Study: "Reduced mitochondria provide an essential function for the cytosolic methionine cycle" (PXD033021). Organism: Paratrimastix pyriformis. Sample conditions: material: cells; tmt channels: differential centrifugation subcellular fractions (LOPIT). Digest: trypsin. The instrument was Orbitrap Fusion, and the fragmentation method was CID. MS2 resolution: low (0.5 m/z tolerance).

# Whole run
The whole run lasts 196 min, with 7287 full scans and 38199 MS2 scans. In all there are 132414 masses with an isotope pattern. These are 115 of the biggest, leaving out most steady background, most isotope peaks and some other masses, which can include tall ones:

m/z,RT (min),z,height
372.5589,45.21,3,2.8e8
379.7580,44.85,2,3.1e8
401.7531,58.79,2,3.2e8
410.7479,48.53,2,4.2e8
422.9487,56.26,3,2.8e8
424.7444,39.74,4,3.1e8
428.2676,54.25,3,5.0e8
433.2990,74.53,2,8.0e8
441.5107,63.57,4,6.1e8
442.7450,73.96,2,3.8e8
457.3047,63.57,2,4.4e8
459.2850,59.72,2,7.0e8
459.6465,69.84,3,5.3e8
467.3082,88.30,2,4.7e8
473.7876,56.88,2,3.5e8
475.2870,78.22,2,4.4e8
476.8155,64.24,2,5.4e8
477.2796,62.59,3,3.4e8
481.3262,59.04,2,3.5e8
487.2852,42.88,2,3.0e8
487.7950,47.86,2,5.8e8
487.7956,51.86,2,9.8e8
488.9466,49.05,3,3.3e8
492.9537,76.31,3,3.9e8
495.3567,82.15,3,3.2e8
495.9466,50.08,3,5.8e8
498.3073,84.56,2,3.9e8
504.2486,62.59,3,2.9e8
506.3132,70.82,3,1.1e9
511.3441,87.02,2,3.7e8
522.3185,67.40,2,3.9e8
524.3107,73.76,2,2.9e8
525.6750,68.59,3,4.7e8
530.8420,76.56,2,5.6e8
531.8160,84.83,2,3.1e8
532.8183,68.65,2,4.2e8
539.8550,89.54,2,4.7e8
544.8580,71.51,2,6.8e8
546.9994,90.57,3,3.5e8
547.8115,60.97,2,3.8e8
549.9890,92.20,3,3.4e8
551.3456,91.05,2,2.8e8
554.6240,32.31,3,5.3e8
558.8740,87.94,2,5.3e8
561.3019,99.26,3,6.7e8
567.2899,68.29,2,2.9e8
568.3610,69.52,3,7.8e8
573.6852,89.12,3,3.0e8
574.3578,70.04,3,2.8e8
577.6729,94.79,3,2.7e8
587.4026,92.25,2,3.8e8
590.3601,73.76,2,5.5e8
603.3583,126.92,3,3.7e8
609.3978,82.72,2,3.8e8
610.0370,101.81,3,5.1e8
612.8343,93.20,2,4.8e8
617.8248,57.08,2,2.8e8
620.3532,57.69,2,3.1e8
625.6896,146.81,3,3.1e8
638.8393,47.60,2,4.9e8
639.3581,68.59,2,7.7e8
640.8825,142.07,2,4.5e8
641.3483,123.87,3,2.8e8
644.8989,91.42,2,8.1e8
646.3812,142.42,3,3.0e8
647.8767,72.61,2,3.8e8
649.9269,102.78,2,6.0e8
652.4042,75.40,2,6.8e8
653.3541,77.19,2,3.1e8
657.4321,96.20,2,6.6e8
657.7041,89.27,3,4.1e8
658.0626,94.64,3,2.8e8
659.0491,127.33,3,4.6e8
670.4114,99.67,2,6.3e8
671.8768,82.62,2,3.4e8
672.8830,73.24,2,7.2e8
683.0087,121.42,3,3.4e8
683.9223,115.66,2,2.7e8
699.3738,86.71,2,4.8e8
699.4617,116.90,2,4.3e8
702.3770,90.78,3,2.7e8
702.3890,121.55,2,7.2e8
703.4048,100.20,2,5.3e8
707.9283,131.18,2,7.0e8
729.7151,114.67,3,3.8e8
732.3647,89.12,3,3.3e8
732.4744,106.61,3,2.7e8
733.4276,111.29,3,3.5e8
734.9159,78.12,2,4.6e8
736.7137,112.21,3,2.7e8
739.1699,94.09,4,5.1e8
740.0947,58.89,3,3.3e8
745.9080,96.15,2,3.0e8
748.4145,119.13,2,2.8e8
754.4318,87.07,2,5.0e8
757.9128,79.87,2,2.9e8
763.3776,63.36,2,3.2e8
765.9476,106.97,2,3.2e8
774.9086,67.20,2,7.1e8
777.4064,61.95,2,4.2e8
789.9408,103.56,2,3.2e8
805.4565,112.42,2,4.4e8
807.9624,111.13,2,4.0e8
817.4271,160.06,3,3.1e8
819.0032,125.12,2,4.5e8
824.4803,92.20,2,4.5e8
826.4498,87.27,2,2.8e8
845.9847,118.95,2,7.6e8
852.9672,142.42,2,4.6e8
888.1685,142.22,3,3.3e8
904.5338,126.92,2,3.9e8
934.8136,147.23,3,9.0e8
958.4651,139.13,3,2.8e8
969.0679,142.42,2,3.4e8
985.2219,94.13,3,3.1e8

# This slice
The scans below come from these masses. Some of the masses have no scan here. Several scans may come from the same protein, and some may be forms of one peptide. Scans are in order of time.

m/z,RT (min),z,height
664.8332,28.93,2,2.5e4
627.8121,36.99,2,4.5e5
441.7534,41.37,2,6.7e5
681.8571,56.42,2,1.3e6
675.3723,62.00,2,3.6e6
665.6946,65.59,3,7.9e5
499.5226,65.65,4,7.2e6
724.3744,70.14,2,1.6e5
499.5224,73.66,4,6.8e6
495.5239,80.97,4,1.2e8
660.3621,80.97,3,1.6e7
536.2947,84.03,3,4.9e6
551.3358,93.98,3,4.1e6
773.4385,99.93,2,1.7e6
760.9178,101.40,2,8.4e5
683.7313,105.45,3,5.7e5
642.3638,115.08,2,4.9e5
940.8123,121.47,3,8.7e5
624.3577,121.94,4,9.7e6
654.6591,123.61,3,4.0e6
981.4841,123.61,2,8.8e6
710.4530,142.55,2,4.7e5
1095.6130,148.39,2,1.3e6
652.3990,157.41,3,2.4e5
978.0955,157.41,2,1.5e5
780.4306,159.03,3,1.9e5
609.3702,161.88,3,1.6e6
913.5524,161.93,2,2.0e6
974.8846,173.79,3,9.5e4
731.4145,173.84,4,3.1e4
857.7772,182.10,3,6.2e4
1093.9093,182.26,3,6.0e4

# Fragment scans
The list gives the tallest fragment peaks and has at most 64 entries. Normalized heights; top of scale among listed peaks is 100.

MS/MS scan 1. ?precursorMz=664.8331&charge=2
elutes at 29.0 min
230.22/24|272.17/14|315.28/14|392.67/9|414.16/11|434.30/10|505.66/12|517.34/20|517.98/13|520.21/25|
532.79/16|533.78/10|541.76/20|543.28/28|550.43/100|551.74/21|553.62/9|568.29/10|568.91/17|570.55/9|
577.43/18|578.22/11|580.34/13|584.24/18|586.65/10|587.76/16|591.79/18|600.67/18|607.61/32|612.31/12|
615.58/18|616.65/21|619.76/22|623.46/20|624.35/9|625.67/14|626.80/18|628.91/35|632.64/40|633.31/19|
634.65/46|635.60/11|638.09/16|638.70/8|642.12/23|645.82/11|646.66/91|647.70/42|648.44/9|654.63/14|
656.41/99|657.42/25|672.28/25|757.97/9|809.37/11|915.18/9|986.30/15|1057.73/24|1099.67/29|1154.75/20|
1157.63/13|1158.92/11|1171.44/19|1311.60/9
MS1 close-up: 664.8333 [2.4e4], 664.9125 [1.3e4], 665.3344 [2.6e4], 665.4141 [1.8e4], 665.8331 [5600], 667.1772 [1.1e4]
Proposed sequence: (tmt)-IAEEHGC(cam)QR
Estimated confidence: 0.99
Protein: Uncharacterized protein (PAPYR_6968, A0ABQ8UDY3)
Marked peaks: a1 (315.28), b2 (414.16), y4 (520.21), b3 (543.28), b4 (672.28), b5 (809.37), y7 (915.18), y8 (986.30)

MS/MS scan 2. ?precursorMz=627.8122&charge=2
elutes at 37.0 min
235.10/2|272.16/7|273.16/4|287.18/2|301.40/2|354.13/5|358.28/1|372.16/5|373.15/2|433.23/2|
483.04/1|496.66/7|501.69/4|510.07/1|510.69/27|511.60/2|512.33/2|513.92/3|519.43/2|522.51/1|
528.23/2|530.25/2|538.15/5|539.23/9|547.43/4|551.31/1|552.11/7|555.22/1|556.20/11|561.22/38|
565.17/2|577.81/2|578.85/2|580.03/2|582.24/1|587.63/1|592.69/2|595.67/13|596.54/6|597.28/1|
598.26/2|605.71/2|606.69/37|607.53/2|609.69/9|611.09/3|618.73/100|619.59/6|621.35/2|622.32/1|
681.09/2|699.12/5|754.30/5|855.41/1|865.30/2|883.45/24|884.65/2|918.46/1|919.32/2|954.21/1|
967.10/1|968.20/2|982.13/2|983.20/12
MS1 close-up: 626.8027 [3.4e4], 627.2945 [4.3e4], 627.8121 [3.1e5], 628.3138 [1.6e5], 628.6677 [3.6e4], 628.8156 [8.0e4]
Proposed sequence: (tmt)-AGPTPTEHTD
Estimated confidence: 0.99
Protein: Uncharacterized protein (PAPYR_6968, A0ABQ8UDY3)
Marked peaks: y2 (235.10), y3-H2O (354.13), y3 (372.16), y3 isotope (373.15), b8 2+ (510.69), b4-H2O (538.15), b4-NH3 (539.23), b4 (556.20), b9 2+ (561.22), prec-H2O 2+ (618.73), y6 (699.12), b6 (754.30), b7 (883.45)

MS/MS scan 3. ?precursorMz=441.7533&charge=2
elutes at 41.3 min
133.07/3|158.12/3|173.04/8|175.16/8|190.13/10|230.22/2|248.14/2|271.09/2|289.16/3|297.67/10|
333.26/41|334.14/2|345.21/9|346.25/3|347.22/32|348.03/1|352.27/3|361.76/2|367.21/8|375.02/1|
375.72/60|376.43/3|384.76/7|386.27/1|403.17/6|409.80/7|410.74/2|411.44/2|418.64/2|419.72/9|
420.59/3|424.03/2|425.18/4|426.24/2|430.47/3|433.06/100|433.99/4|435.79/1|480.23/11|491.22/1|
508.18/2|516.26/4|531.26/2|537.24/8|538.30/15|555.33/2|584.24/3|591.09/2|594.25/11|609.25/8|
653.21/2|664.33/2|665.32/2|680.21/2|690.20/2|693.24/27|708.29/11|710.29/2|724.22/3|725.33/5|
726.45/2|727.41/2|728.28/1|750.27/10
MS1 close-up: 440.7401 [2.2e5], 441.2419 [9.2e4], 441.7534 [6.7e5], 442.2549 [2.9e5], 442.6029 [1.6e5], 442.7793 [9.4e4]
Proposed sequence: (tmt)-HIGGVGN
Estimated confidence: 0.99
Protein: Emp24/gp25L/p24 family protein (PAPYR_7325, A0ABQ8UFQ6)
Marked peaks: y1 (133.07), y2-NH3 (173.04), y2 (190.13), y3 (289.16), b4 2+ (297.67), b5 2+ (347.22), b1 (367.21), b6 2+ (375.72), y5 (403.17), prec-H2O 2+ (433.06), b2 (480.23), y6 (516.26), b3 (537.24), b4 (594.25), b5 (693.24), b6 (750.27)

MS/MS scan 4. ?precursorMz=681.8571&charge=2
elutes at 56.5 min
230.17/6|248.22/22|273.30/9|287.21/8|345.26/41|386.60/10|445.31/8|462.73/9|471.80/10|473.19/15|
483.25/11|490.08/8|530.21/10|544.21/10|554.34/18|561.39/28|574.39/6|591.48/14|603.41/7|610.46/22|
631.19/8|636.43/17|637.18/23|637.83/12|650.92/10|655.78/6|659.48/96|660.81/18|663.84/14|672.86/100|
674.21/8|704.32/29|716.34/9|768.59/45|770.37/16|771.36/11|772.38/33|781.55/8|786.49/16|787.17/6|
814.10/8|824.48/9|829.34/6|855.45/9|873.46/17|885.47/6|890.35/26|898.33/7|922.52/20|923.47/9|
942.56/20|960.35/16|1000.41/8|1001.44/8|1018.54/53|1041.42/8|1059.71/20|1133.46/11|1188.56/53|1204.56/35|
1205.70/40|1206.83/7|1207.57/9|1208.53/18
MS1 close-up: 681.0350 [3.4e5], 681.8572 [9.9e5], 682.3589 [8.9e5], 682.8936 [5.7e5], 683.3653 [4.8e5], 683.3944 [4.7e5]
Proposed sequence: (tmt)-DQGELTSVER
Estimated confidence: 0.99
Protein: Phospholipase B-like (PAPYR_3919, A0ABQ8UKY2)
Marked peaks: b1 (345.26), a2 (445.31), b2 (473.19), y4 (490.08), b3 (530.21), y5-NH3 (574.39), y5 (591.48), a4 (631.19), b4 (659.48), prec-H2O 2+ (672.86), y6 (704.32), b5 (772.38), b6-H2O (855.45), b6 (873.46), y8 (890.35), b7-H2O (942.56), b7 (960.35), y9-H2O (1000.41), y9 (1018.54), b8-H2O (1041.42), b8 (1059.71), b9 (1188.56)

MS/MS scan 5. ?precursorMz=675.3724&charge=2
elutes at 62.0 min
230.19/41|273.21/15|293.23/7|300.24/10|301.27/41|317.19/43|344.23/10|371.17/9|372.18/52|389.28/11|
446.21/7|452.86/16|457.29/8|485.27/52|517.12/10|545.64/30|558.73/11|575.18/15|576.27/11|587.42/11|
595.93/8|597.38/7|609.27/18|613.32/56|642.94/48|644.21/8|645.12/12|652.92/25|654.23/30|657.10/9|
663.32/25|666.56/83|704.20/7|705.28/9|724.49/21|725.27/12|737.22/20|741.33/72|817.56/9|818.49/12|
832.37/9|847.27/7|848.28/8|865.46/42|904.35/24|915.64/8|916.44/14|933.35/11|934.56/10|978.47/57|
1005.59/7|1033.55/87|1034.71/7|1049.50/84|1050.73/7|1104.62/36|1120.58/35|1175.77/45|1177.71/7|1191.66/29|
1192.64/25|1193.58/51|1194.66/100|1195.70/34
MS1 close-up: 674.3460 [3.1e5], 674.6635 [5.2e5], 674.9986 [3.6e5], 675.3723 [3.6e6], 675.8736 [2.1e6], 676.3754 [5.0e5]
Proposed sequence: (tmt)-AALQQYEAAR
Estimated confidence: 0.99
Protein: MCM OB domain-containing protein (PAPYR_488, A0ABQ8UVM3)
Marked peaks: a1 (273.21), y3-NH3 (300.24), b1 (301.27), y3 (317.19), a2 (344.23), b2 (372.18), y4 (446.21), a3 (457.29), b3 (485.27), y5 (609.27), b4 (613.32), prec-H2O 2+ (666.56), b5-NH3 (724.49), y6 (737.22), b5 (741.33), y7-H2O (847.27), y7 (865.46), b6 (904.35), y8 (978.47), a7 (1005.59), b7 (1033.55), b7 isotope (1034.71), y9 (1049.50), b8 (1104.62)

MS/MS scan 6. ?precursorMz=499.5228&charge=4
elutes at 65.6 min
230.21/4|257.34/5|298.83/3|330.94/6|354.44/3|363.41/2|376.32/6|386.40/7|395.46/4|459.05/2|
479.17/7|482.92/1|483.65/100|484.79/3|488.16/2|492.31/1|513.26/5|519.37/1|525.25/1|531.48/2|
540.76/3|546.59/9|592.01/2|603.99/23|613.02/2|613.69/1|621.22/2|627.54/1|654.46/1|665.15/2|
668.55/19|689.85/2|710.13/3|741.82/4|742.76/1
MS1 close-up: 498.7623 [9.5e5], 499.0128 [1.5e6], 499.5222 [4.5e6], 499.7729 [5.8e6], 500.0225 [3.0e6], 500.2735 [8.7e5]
Proposed sequence: (tmt)-MMELK(tmt)DEM(ox)HK(tmt)
Estimated confidence: 0.99
Protein: Uncharacterized protein (PAPYR_6968, A0ABQ8UDY3)
Marked peaks: y2 2+ (257.34), y1 (376.32), y4 2+ (395.46), y2 (513.26), b5 2+ (546.59), b6 2+ (603.99), b7 2+ (668.55), b8 2+ (741.82)

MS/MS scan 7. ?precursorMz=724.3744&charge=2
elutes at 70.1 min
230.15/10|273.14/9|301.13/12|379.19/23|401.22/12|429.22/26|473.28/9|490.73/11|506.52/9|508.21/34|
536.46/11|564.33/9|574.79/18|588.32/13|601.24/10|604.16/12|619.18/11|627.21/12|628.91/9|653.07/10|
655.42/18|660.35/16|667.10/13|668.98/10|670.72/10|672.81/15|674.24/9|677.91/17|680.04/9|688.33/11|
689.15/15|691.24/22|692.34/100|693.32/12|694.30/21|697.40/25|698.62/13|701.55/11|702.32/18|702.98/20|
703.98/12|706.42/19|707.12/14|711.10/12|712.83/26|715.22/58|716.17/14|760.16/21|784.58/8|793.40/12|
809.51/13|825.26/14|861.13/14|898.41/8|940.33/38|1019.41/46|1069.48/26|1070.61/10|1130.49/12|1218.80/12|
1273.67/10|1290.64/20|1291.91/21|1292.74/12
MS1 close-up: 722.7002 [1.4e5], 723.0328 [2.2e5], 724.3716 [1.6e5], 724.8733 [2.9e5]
Proposed sequence: (tmt)-AQPEAVDEFGR
Estimated confidence: 0.99
Protein: Transcriptional repressor Tup1 N-terminal domain-containing protein (PAPYR_1915, A0ABQ8URM1)
Marked peaks: a1 (273.14), b1 (301.13), y3 (379.19), a2 (401.22), b2 (429.22), y4 (508.21), b4 (655.42), prec-H2O 2+ (715.22), y7 (793.40), b7 (940.33), y9 (1019.41), b8 (1069.48), b8 isotope (1070.61), y10-NH3 (1130.49), b10 (1273.67)

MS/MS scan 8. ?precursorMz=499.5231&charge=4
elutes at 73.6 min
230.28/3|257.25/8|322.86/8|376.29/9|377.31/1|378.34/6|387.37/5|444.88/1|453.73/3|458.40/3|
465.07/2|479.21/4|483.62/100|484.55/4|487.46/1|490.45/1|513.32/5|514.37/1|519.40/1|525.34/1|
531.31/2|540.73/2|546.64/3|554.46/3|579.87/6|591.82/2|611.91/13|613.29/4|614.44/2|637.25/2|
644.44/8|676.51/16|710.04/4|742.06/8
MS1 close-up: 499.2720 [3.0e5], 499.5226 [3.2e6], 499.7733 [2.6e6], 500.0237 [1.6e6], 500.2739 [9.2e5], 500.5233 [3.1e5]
The same precursor as scan 6, but 8 min later. A modification may sit on another residue here, which would move the fragments between the two sites. Shared peaks include scan 6's b8 2+, y1, y2 and y2 2+.
Proposed sequence: (tmt)-M(ox)MELK(tmt)DEMHK(tmt)
Estimated confidence: 0.75
Could also be: (tmt)-MM(ox)ELK(tmt)DEMHK(tmt) - 0.25
Protein: Uncharacterized protein (PAPYR_6968, A0ABQ8UDY3)
Marked peaks for the leading candidate: y2 2+ (257.25), y3 2+ (322.86), y1 (376.29), y4 2+ (387.37), y7 3+ (453.73), y2 (513.32), y2 isotope (514.37), b5 2+ (554.46), b6 2+ (611.91), y3 (644.44), b7 2+ (676.51), b8 2+ (742.06)

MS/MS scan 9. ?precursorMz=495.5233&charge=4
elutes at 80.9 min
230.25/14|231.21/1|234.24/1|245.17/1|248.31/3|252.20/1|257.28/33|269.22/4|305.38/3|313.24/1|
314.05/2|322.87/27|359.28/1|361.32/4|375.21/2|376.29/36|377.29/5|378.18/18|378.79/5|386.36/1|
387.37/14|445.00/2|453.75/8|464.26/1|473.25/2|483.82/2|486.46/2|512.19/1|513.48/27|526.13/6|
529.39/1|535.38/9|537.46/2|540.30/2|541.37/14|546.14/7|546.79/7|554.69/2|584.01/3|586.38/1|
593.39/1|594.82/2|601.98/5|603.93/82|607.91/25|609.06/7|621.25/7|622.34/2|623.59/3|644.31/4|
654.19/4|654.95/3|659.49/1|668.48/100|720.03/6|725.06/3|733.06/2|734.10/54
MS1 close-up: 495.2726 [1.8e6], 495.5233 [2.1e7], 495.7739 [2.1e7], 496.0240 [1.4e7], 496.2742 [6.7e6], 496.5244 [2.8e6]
Relative to scan 6, the neutral mass is about 16.00 Da lighter. Shared peaks include that scan's b6 2+, b7 2+, y1, y2 and y2 2+. Moved by the same mass, divided by the ion's charge: that scan's b8 2+ to 734.10, y4 2+ to 387.37.
Proposed sequence: (tmt)-MMELK(tmt)DEMHK(tmt)
Estimated confidence: 0.99
Protein: Uncharacterized protein (PAPYR_6968, A0ABQ8UDY3)
Marked peaks: y2 2+ (257.28), y3 2+ (322.87), b1 (361.32), y1 (376.29), y1 isotope (377.29), y4 2+ (387.37), y7 3+ (453.75), y2 (513.48), b9 3+ (535.38), b6 2+ (603.93), b3 (621.25), b3 isotope (622.34), y6 2+ (623.59), y3 (644.31), b7 2+ (668.48), b8 2+ (734.10)

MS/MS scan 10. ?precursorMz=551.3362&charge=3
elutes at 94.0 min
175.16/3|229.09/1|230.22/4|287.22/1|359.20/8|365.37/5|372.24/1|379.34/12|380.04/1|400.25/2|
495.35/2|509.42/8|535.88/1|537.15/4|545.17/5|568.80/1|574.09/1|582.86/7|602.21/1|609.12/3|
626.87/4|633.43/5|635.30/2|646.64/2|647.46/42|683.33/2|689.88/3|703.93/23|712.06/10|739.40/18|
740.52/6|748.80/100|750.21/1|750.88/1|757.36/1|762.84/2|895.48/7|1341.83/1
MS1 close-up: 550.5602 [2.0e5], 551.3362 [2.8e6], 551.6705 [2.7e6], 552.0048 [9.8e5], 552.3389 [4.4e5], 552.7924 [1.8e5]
Proposed sequence: (tmt)-GLK(tmt)PYFELAR
Estimated confidence: 0.99
Protein: 26S proteasome non-ATPase regulatory subunit 3 (PAPYR_5327, A0ABQ8UKQ9)
Marked peaks: y1 (175.16), b1 (287.22), y3 (359.20), b3 2+ (379.34), b5 2+ (509.42), b6 2+ (582.86), y8 2+ (626.87), y5 (635.30), b7 2+ (647.46), b8 2+ (703.93), b9 2+ or b3-H2O (739.40), y7 (895.48)

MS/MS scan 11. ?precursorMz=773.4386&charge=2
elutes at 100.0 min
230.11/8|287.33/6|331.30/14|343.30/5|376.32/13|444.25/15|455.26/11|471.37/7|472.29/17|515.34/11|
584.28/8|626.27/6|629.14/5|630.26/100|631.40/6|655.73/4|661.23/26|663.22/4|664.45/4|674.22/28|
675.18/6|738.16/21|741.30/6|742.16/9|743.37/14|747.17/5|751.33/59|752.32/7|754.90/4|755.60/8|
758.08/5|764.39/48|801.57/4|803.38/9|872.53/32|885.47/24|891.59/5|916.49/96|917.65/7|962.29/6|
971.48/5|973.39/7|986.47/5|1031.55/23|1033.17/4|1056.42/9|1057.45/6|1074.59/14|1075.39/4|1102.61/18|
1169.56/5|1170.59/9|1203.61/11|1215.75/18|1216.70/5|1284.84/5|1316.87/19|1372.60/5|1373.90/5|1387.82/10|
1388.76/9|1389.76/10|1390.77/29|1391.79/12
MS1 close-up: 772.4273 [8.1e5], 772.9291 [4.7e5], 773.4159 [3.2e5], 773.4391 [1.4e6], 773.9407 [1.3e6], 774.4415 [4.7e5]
Proposed sequence: (tmt)-TLADIETTPLSR
Estimated confidence: 0.99
Protein: 26S proteasome non-ATPase regulatory subunit 3 (PAPYR_5327, A0ABQ8UKQ9)
Marked peaks: b1 (331.30), b2 (444.25), y4-NH3 (455.26), y4 (472.29), b3 (515.34), b4 (630.26), b4 isotope (631.40), b5 (743.37), prec-H2O 2+ (764.39), y7 (803.38), b6 (872.53), y8 (916.49), y8 isotope (917.65), b7 (973.39), y9 (1031.55), b8 (1074.59), y10 (1102.61), y11 (1215.75), y11 isotope (1216.70), b10 (1284.84)

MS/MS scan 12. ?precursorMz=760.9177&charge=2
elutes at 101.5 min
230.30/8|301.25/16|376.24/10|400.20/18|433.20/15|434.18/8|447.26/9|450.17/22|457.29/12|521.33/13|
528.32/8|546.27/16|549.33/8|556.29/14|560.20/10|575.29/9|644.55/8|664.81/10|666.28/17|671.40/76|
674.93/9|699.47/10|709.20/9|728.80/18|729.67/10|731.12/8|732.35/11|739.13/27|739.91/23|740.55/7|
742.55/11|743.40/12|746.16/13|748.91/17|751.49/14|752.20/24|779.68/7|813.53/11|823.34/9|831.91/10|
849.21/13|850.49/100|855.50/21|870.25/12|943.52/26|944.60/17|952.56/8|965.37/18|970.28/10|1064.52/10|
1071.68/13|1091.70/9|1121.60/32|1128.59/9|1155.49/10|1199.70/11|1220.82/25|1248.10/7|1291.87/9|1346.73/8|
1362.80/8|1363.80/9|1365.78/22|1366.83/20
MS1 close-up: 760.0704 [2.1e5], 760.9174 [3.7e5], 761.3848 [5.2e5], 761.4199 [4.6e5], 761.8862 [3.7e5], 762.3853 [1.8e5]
Proposed sequence: (tmt)-AVGVDALSEGAFR
Estimated confidence: 0.99
Protein: Uncharacterized protein (PAPYR_3455, A0ABQ8UMM1)
Marked peaks: b1 (301.25), y3-NH3 (376.24), b2 (400.20), y4-NH3 (433.20), y4 (450.17), b3 (457.29), a4 (528.32), b4 (556.29), y6 (666.28), b5 (671.40), b6 (742.55), prec-H2O 2+ (752.20), y8 (850.49), b7 (855.50), y9 (965.37), y10 (1064.52), b9 (1071.68), y11 (1121.60), b10 (1128.59), b11 (1199.70), y12 (1220.82), b12 (1346.73)

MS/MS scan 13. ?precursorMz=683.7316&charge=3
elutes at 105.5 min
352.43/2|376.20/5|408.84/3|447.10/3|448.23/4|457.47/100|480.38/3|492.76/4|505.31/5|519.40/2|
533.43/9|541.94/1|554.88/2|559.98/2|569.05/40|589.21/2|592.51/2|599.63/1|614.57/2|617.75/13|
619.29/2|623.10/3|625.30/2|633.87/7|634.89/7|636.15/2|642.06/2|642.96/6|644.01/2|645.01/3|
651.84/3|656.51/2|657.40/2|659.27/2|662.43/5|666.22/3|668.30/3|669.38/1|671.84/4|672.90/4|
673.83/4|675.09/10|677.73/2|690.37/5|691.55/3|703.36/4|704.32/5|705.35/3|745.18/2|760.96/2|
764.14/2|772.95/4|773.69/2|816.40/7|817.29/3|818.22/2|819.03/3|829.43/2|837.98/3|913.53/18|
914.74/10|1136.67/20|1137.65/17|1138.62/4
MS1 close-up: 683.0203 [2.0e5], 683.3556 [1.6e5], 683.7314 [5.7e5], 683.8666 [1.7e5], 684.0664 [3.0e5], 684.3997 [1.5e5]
Proposed sequence: (tmt)-HIPIPDYAPPTLEK(tmt)
Estimated confidence: 0.99
Protein: Tyrosine specific protein phosphatases domain-containing protein (PAPYR_5186, A0ABQ8UMI3)
Marked peaks: y1 (376.20), y6 2+ (457.47), b2 (480.38), y7 2+ (492.76), y2 (505.31), b7 2+ (533.43), b8 2+ (569.05), b9 2+ (617.75), a4 (662.43), b4 (690.37), b12 2+ (772.95), y5 (816.40), y5 isotope (817.29), y6 (913.53), b8 (1136.67), b8 isotope (1137.65)

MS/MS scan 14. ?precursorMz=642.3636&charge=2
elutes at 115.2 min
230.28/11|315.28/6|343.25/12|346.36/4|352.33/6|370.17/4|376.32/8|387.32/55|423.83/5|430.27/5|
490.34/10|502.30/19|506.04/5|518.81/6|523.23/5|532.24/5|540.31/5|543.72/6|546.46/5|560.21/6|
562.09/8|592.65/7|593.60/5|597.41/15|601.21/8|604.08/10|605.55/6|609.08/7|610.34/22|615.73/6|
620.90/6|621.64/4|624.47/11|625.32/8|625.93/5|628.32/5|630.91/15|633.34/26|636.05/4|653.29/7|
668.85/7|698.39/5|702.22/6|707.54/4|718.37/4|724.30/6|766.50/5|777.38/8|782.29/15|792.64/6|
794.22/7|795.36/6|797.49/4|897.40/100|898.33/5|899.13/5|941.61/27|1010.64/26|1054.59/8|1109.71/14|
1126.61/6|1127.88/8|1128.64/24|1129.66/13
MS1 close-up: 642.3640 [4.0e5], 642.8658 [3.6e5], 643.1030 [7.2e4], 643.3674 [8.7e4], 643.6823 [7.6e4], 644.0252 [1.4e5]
Proposed sequence: (tmt)-LFYEDLVR
Estimated confidence: 0.99
Protein: Ubiquitin-conjugating enzyme (PAPYR_3778, A0ABQ8ULJ2)
Marked peaks: a1 (315.28), b1 (343.25), y3-NH3 (370.17), y3 (387.32), b2 (490.34), y4 (502.30), prec-H2O 2+ (633.34), b3 (653.29), y6-NH3 (777.38), b4 (782.29), b5 (897.40), b5 isotope (898.33), y7 (941.61), b6 (1010.64), b7 (1109.71)

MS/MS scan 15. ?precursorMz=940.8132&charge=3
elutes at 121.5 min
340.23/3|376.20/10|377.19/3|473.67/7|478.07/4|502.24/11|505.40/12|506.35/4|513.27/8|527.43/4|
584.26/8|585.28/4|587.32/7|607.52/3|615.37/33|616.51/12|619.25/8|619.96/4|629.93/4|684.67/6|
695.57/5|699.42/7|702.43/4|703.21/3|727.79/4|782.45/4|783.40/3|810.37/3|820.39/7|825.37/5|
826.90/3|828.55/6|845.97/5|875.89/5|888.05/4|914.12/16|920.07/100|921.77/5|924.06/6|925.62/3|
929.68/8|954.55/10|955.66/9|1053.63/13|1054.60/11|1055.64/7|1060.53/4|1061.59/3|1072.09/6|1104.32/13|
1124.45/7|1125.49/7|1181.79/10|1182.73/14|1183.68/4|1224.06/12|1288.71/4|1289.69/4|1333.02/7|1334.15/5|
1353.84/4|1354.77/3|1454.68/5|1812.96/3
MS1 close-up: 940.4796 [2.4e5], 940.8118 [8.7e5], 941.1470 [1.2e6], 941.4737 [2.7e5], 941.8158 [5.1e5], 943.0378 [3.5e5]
Proposed sequence: (tmt)-SANIPLEVQWTDIDYM(ox)DAHK(tmt)
Estimated confidence: 0.99
Protein: Maltase (PAPYR_2976, A0ABQ8UVG1)
Marked peaks: y1 (376.20), y1 isotope (377.19), b3 (502.24), y6 2+ (505.40), y2 (513.27), y3 (584.26), a4 (587.32), b4 (615.37), b4 isotope (616.51), y8 2+ (619.25), y4 (699.42), y10 2+ (727.79), y11 2+ (820.39), b6 (825.37), b7 (954.55), b8 (1053.63), b8 isotope (1054.60), y7 (1124.45), b9 (1181.79)

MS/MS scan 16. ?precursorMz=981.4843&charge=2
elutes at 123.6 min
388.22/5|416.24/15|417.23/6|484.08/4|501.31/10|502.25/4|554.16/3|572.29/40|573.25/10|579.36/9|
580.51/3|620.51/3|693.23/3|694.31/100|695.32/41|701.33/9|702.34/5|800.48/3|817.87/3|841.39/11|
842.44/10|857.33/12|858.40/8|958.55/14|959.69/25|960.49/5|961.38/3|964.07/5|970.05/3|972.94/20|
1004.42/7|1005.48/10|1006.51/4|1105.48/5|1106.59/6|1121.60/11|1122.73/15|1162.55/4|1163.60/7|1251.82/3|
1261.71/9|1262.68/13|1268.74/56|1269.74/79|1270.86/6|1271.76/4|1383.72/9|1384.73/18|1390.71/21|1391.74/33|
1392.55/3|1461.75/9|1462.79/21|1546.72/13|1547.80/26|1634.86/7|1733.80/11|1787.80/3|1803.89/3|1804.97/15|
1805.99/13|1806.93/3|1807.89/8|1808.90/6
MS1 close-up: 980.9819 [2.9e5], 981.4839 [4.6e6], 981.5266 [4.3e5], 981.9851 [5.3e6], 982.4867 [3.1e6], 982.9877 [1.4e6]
Proposed sequence: (tmt)-WYDFYTGVEAPATGR
Estimated confidence: 0.99
Protein: Maltase (PAPYR_2976, A0ABQ8UVG1)
Marked peaks: a1 (388.22), b1 (416.24), b1 isotope (417.23), y5 (501.31), y6 (572.29), y6 isotope (573.25), b2 (579.36), b2 isotope (580.51), b3 (694.31), b3 isotope (695.32), y7 (701.33), y7 isotope (702.34), y8 (800.48), b4 (841.39), y9 (857.33), y9 isotope (858.40), y10 (958.55), b5 (1004.42), b6 (1105.48), y11 (1121.60), b7 (1162.55), b8 (1261.71), y12 (1268.74), y13 (1383.72), b9 (1390.71), b10 (1461.75), y14 (1546.72), b14 (1787.80)

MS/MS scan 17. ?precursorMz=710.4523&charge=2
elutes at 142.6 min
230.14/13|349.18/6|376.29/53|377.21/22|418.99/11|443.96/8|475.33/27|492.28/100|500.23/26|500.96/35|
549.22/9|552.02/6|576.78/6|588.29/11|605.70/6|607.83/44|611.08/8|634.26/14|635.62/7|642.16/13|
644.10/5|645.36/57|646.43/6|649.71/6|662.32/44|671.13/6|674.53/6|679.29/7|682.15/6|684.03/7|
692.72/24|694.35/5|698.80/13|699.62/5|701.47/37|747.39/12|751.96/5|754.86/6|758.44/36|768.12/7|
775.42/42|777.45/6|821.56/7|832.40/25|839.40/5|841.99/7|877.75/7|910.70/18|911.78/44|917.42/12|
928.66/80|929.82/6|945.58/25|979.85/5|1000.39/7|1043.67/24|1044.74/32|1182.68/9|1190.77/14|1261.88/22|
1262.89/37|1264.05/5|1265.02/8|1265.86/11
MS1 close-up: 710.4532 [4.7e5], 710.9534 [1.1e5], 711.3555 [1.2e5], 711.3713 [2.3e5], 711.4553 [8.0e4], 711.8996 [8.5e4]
Proposed sequence: (tmt)-FDGLLGLVK(tmt)
Estimated confidence: 0.99
Protein: PIK helical domain-containing protein (PAPYR_5085, A0ABQ8UNY0)
Marked peaks: a1 (349.18), y1 (376.29), b1 (377.21), y2 (475.33), b2 (492.28), b3 (549.22), y3 (588.29), y4 (645.36), y4 isotope (646.43), b4 (662.32), prec-H2O 2+ (701.47), y5 (758.44), b5 (775.42), b6 (832.40), y7 (928.66), y7 isotope (929.82), b7 (945.58), y8 (1043.67), b8 (1044.74)

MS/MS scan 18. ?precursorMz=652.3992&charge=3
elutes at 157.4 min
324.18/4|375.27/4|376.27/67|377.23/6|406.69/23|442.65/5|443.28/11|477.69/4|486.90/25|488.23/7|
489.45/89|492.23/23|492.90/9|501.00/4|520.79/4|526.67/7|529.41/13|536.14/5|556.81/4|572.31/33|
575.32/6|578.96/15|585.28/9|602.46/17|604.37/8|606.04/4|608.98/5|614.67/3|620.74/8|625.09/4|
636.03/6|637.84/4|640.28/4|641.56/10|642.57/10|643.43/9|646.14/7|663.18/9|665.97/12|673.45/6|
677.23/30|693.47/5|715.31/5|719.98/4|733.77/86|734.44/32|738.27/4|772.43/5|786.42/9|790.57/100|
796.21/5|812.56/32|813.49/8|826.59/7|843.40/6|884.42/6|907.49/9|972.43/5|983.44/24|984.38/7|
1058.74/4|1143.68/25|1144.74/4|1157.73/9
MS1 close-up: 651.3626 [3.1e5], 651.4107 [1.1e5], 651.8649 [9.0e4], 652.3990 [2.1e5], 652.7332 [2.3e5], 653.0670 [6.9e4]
Proposed sequence: (tmt)-PVPFDVVC(cam)PLLLK(tmt)
Estimated confidence: 0.99
Protein: Tyrosine specific protein phosphatases domain-containing protein (PAPYR_5186, A0ABQ8UMI3)
Marked peaks: y1 (376.27), y1 isotope (377.23), y6 2+ (486.90), y2 (489.45), b7 2+ (492.23), b8 2+ (572.31), y3 (602.46), b9 2+ (620.74), b10 2+ (677.23), b11 2+ (733.77), b12 2+ (790.57), y5 (812.56), y5 isotope (813.49), b6 (884.42), b7 (983.44), b7 isotope (984.38), b8 (1143.68), b8 isotope (1144.74)

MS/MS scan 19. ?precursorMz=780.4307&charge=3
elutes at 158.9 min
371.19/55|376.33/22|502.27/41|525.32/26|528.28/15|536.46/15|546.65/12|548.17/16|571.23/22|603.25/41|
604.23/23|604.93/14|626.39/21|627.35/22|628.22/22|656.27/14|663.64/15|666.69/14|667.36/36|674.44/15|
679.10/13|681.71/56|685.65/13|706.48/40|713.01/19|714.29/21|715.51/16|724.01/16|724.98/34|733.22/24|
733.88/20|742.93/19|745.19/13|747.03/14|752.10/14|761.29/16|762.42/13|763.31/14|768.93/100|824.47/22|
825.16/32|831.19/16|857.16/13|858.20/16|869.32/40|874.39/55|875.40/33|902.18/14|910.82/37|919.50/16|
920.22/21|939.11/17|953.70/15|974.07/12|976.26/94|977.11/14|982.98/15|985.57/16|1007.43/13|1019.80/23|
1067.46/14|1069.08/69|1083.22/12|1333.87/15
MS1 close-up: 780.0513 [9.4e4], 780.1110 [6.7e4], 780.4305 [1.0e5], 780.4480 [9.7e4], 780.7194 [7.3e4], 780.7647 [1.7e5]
Proposed sequence: (tmt)-LASLM(ox)IPGLLM(ox)TYATMPVR
Estimated confidence: 0.90
Protein: Uncharacterized protein (PAPYR_6968, A0ABQ8UDY3)
Marked peaks: y3 (371.19), y4 (502.27), b9 2+ (571.23), y5 (603.25), b10 2+ (628.22), y11 2+ or y6-H2O (656.27), y6 (674.44), b12-H2O 2+ (742.93), b12 2+ (752.10), b5 (761.29), b13-H2O 2+ (824.47), b14 2+ (869.32), b6 (874.39), b6 isotope (875.40), b15 2+ (919.50), b16-H2O 2+ (976.26), b18 2+ (1083.22)

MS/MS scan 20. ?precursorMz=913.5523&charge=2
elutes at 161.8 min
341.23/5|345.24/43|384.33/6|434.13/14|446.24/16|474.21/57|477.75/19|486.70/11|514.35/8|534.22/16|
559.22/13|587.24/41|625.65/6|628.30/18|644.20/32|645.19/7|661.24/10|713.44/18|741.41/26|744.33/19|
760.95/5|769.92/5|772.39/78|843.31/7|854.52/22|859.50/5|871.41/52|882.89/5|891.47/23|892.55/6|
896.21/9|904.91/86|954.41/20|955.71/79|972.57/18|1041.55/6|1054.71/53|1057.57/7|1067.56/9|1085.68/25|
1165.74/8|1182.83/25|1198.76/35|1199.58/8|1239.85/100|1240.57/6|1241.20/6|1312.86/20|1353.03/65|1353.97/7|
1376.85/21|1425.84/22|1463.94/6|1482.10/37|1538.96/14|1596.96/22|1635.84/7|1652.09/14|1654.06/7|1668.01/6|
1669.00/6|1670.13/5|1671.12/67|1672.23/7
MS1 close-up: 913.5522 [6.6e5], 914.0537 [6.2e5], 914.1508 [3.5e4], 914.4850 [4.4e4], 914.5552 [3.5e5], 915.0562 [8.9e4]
Proposed sequence: (tmt)-DELGQVTLINILLR
Estimated confidence: 0.99
Protein: 26S proteasome non-ATPase regulatory subunit 3 (PAPYR_5327, A0ABQ8UKQ9)
Marked peaks: b1 (345.24), y3-NH3 (384.33), a2 (446.24), b2 (474.21), y4 (514.35), a3 (559.22), b3 (587.24), y5 (628.30), b4 (644.20), b4 isotope (645.19), y6 (741.41), a5 (744.33), b5 (772.39), y7 or b6-NH3 (854.52), b6 (871.41), prec-H2O 2+ (904.91), b7-H2O (954.41), y8 (955.71), b7 (972.57), y9 (1054.71), a8 (1057.57), b8-H2O (1067.56), b8 (1085.68), y10-NH3 (1165.74), y10 (1182.83), b9 (1198.76), b9 isotope (1199.58), y11 (1239.85), b10 (1312.86), y12 (1353.03), y12 isotope (1353.97), b11 (1425.84), y13-H2O (1463.94), y13 (1482.10), b12 (1538.96), b13 (1652.09)

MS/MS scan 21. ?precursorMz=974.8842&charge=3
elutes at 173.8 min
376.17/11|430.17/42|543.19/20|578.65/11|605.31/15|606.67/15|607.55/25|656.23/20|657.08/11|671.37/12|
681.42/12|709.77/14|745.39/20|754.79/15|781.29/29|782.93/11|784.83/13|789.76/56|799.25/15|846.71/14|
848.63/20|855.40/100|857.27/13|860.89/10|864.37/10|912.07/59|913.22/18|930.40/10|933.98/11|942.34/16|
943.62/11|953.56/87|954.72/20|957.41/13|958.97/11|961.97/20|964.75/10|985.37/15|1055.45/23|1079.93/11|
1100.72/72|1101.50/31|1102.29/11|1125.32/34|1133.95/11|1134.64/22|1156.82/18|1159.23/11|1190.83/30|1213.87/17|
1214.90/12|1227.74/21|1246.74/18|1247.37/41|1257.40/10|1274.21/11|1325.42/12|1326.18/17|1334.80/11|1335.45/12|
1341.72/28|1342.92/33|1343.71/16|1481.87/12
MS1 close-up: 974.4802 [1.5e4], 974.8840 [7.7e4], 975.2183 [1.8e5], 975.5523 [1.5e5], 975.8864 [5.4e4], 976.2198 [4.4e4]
Proposed sequence: (tmt)-LLEC(cam)PAAATANPSALLFPTVLLPASR
Estimated confidence: 0.90
Protein: PIK helical domain-containing protein (PAPYR_5085, A0ABQ8UNY0)
Marked peaks: y4 (430.17), y5 (543.19), y11 2+ (607.55), y6 (656.23), y6 isotope (657.08), b4 (745.39), b14-H2O 2+ (789.76), b14 2+ (799.25), y16 2+ (848.63), b15 2+ (855.40), b16 2+ (912.07), y9 (953.56), y9 isotope (954.72), b17 2+ (985.37), b8 (1055.45), y10 (1100.72), b20-H2O 2+ (1125.32), b20 2+ (1133.95), b21 2+ (1190.83), y11 (1213.87), y11 isotope (1214.90), b10 (1227.74), b22 2+ (1247.37), b11 (1341.72)

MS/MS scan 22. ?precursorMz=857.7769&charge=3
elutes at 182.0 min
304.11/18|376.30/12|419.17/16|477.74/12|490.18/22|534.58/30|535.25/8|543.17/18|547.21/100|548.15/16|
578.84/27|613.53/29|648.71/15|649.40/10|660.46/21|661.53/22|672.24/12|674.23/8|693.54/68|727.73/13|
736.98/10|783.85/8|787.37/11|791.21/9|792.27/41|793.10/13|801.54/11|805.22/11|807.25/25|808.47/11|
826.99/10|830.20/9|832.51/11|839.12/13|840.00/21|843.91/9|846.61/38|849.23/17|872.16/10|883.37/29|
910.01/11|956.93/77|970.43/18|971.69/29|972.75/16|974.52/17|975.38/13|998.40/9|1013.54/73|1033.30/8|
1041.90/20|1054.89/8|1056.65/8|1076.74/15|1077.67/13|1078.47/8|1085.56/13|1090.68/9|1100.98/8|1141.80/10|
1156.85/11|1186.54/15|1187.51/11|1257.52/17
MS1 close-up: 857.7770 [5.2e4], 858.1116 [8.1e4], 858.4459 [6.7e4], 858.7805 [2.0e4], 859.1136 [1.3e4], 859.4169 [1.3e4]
Proposed sequence: (tmt)-LGSALAETIASAASEYFIGADER
Estimated confidence: 0.99
Protein: PIK helical domain-containing protein (PAPYR_5085, A0ABQ8UNY0)
Marked peaks: y2 (304.11), y3 (419.17), y4 (490.18), y5 (547.21), y5 isotope (548.15), b13 2+ (693.54), b14 2+ (736.98), b15 2+ (801.54), y7 (807.25), b17 2+ (956.93), y8 (970.43), b9 (1085.56), y10 (1186.54), y10 isotope (1187.51), y11 (1257.52)

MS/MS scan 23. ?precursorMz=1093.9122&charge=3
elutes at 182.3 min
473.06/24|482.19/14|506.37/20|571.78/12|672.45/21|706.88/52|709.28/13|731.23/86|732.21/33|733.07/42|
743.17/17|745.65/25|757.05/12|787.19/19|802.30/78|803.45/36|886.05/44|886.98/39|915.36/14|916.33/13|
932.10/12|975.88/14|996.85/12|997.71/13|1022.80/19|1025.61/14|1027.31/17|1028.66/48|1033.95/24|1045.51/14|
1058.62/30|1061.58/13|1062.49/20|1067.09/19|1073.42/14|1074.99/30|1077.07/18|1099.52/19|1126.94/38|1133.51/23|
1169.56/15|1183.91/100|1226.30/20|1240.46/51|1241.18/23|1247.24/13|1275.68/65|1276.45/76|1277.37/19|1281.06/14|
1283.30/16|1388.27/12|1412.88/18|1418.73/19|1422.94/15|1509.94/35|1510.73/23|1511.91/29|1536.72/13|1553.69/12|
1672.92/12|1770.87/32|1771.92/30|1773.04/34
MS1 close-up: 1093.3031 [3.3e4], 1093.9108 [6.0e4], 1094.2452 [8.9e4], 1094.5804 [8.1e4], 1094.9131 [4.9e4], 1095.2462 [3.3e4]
Proposed sequence: (tmt)-LESLLSADPDAAMQVPEAAILLAC(cam)PEAVR
Estimated confidence: 0.90
Protein: PIK helical domain-containing protein (PAPYR_5085, A0ABQ8UNY0)
Marked peaks: b4 (672.45), y13 2+ or b12 2+ (706.88), y6 (731.23), y6 isotope (732.21), y7 (802.30), y7 isotope (803.45), b15 2+ (886.05), y8 (915.36), b18-H2O 2+ (1025.61), y9 (1028.66), b8 (1058.62), b20 2+ (1126.94), y22 2+ (1169.56), b23 2+ (1275.68), y13 or b12 (1412.88), y14 (1509.94), b28 2+ (1553.69), b15 (1770.87), b15 isotope (1771.92)

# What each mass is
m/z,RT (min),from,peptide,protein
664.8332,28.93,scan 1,(tmt)-IAEEHGC(cam)QR,Uncharacterized protein (A0ABQ8UDY3)
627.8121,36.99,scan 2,(tmt)-AGPTPTEHTD,Uncharacterized protein (A0ABQ8UDY3)
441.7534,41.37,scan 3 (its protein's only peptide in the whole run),(tmt)-HIGGVGN,Emp24/gp25L/p24 family protein (A0ABQ8UFQ6) (rests on one peptide)
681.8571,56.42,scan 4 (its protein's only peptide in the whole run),(tmt)-DQGELTSVER,Phospholipase B-like (A0ABQ8UKY2) (rests on one peptide)
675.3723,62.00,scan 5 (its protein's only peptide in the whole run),(tmt)-AALQQYEAAR,MCM OB domain-containing protein (A0ABQ8UVM3) (rests on one peptide)
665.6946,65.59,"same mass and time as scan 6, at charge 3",(tmt)-MMELK(tmt)DEM(ox)HK(tmt),Uncharacterized protein (A0ABQ8UDY3)
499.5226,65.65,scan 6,(tmt)-MMELK(tmt)DEM(ox)HK(tmt),Uncharacterized protein (A0ABQ8UDY3)
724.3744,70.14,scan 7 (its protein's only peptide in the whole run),(tmt)-AQPEAVDEFGR,Transcriptional repressor Tup1 N-terminal domain-containing protein (A0ABQ8URM1) (rests on one peptide)
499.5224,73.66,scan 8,(tmt)-M(ox)MELK(tmt)DEMHK(tmt) (site uncertain),Uncharacterized protein (A0ABQ8UDY3)
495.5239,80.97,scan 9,(tmt)-MMELK(tmt)DEMHK(tmt),Uncharacterized protein (A0ABQ8UDY3)
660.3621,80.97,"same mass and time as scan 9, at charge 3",(tmt)-MMELK(tmt)DEMHK(tmt),Uncharacterized protein (A0ABQ8UDY3)
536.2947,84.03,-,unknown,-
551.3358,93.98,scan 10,(tmt)-GLK(tmt)PYFELAR,26S proteasome non-ATPase regulatory subunit 3 (A0ABQ8UKQ9)
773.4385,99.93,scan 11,(tmt)-TLADIETTPLSR,26S proteasome non-ATPase regulatory subunit 3 (A0ABQ8UKQ9)
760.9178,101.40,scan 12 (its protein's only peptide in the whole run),(tmt)-AVGVDALSEGAFR,Uncharacterized protein (A0ABQ8UMM1) (rests on one peptide)
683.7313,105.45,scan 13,(tmt)-HIPIPDYAPPTLEK(tmt),Tyrosine specific protein phosphatases domain-containing protein (A0ABQ8UMI3)
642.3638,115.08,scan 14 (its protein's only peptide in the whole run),(tmt)-LFYEDLVR,Ubiquitin-conjugating enzyme (A0ABQ8ULJ2) (rests on one peptide)
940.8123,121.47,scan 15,(tmt)-SANIPLEVQWTDIDYM(ox)DAHK(tmt),Maltase (A0ABQ8UVG1)
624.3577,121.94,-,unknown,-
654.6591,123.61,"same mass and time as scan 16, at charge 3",(tmt)-WYDFYTGVEAPATGR,Maltase (A0ABQ8UVG1)
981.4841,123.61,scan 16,(tmt)-WYDFYTGVEAPATGR,Maltase (A0ABQ8UVG1)
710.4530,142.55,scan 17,(tmt)-FDGLLGLVK(tmt),PIK helical domain-containing protein (A0ABQ8UNY0)
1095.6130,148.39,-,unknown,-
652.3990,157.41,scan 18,(tmt)-PVPFDVVC(cam)PLLLK(tmt),Tyrosine specific protein phosphatases domain-containing protein (A0ABQ8UMI3)
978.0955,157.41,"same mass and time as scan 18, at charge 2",(tmt)-PVPFDVVC(cam)PLLLK(tmt),Tyrosine specific protein phosphatases domain-containing protein (A0ABQ8UMI3)
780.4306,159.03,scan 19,(tmt)-LASLM(ox)IPGLLM(ox)TYATMPVR,Uncharacterized protein (A0ABQ8UDY3)
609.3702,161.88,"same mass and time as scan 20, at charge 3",(tmt)-DELGQVTLINILLR,26S proteasome non-ATPase regulatory subunit 3 (A0ABQ8UKQ9)
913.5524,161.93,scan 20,(tmt)-DELGQVTLINILLR,26S proteasome non-ATPase regulatory subunit 3 (A0ABQ8UKQ9)
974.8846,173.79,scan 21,(tmt)-LLEC(cam)PAAATANPSALLFPTVLLPASR,PIK helical domain-containing protein (A0ABQ8UNY0)
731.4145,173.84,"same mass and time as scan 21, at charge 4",(tmt)-LLEC(cam)PAAATANPSALLFPTVLLPASR,PIK helical domain-containing protein (A0ABQ8UNY0)
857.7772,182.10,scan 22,(tmt)-LGSALAETIASAASEYFIGADER,PIK helical domain-containing protein (A0ABQ8UNY0)
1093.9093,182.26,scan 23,(tmt)-LESLLSADPDAAMQVPEAAILLAC(cam)PEAVR,PIK helical domain-containing protein (A0ABQ8UNY0)

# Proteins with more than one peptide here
- Scans 1, 2, 6, 8, 9 and 19: 4 peptides of Uncharacterized protein (PAPYR_6968, A0ABQ8UDY3). These scans cover residues 94-112, 126-144 and 227-236 of its 236 residues.
- Scans 10, 11 and 20: 3 peptides of 26S proteasome non-ATPase regulatory subunit 3 (PAPYR_5327, A0ABQ8UKQ9). These scans cover residues 26-37, 250-263 and 358-367 of its 497 residues.
- Scans 13 and 18: 2 peptides of Tyrosine specific protein phosphatases domain-containing protein (PAPYR_5186, A0ABQ8UMI3). These scans cover residues 22-34 and 59-72 of its 169 residues.
- Scans 15 and 16: 2 peptides of Maltase (PAPYR_2976, A0ABQ8UVG1). These scans cover residues 293-312 and 690-704 of its 926 residues.
- Scans 17, 21, 22 and 23: 4 peptides of PIK helical domain-containing protein (PAPYR_5085, A0ABQ8UNY0). These scans cover residues 281-306, 310-318, 458-480 and 1270-1298 of its 1788 residues.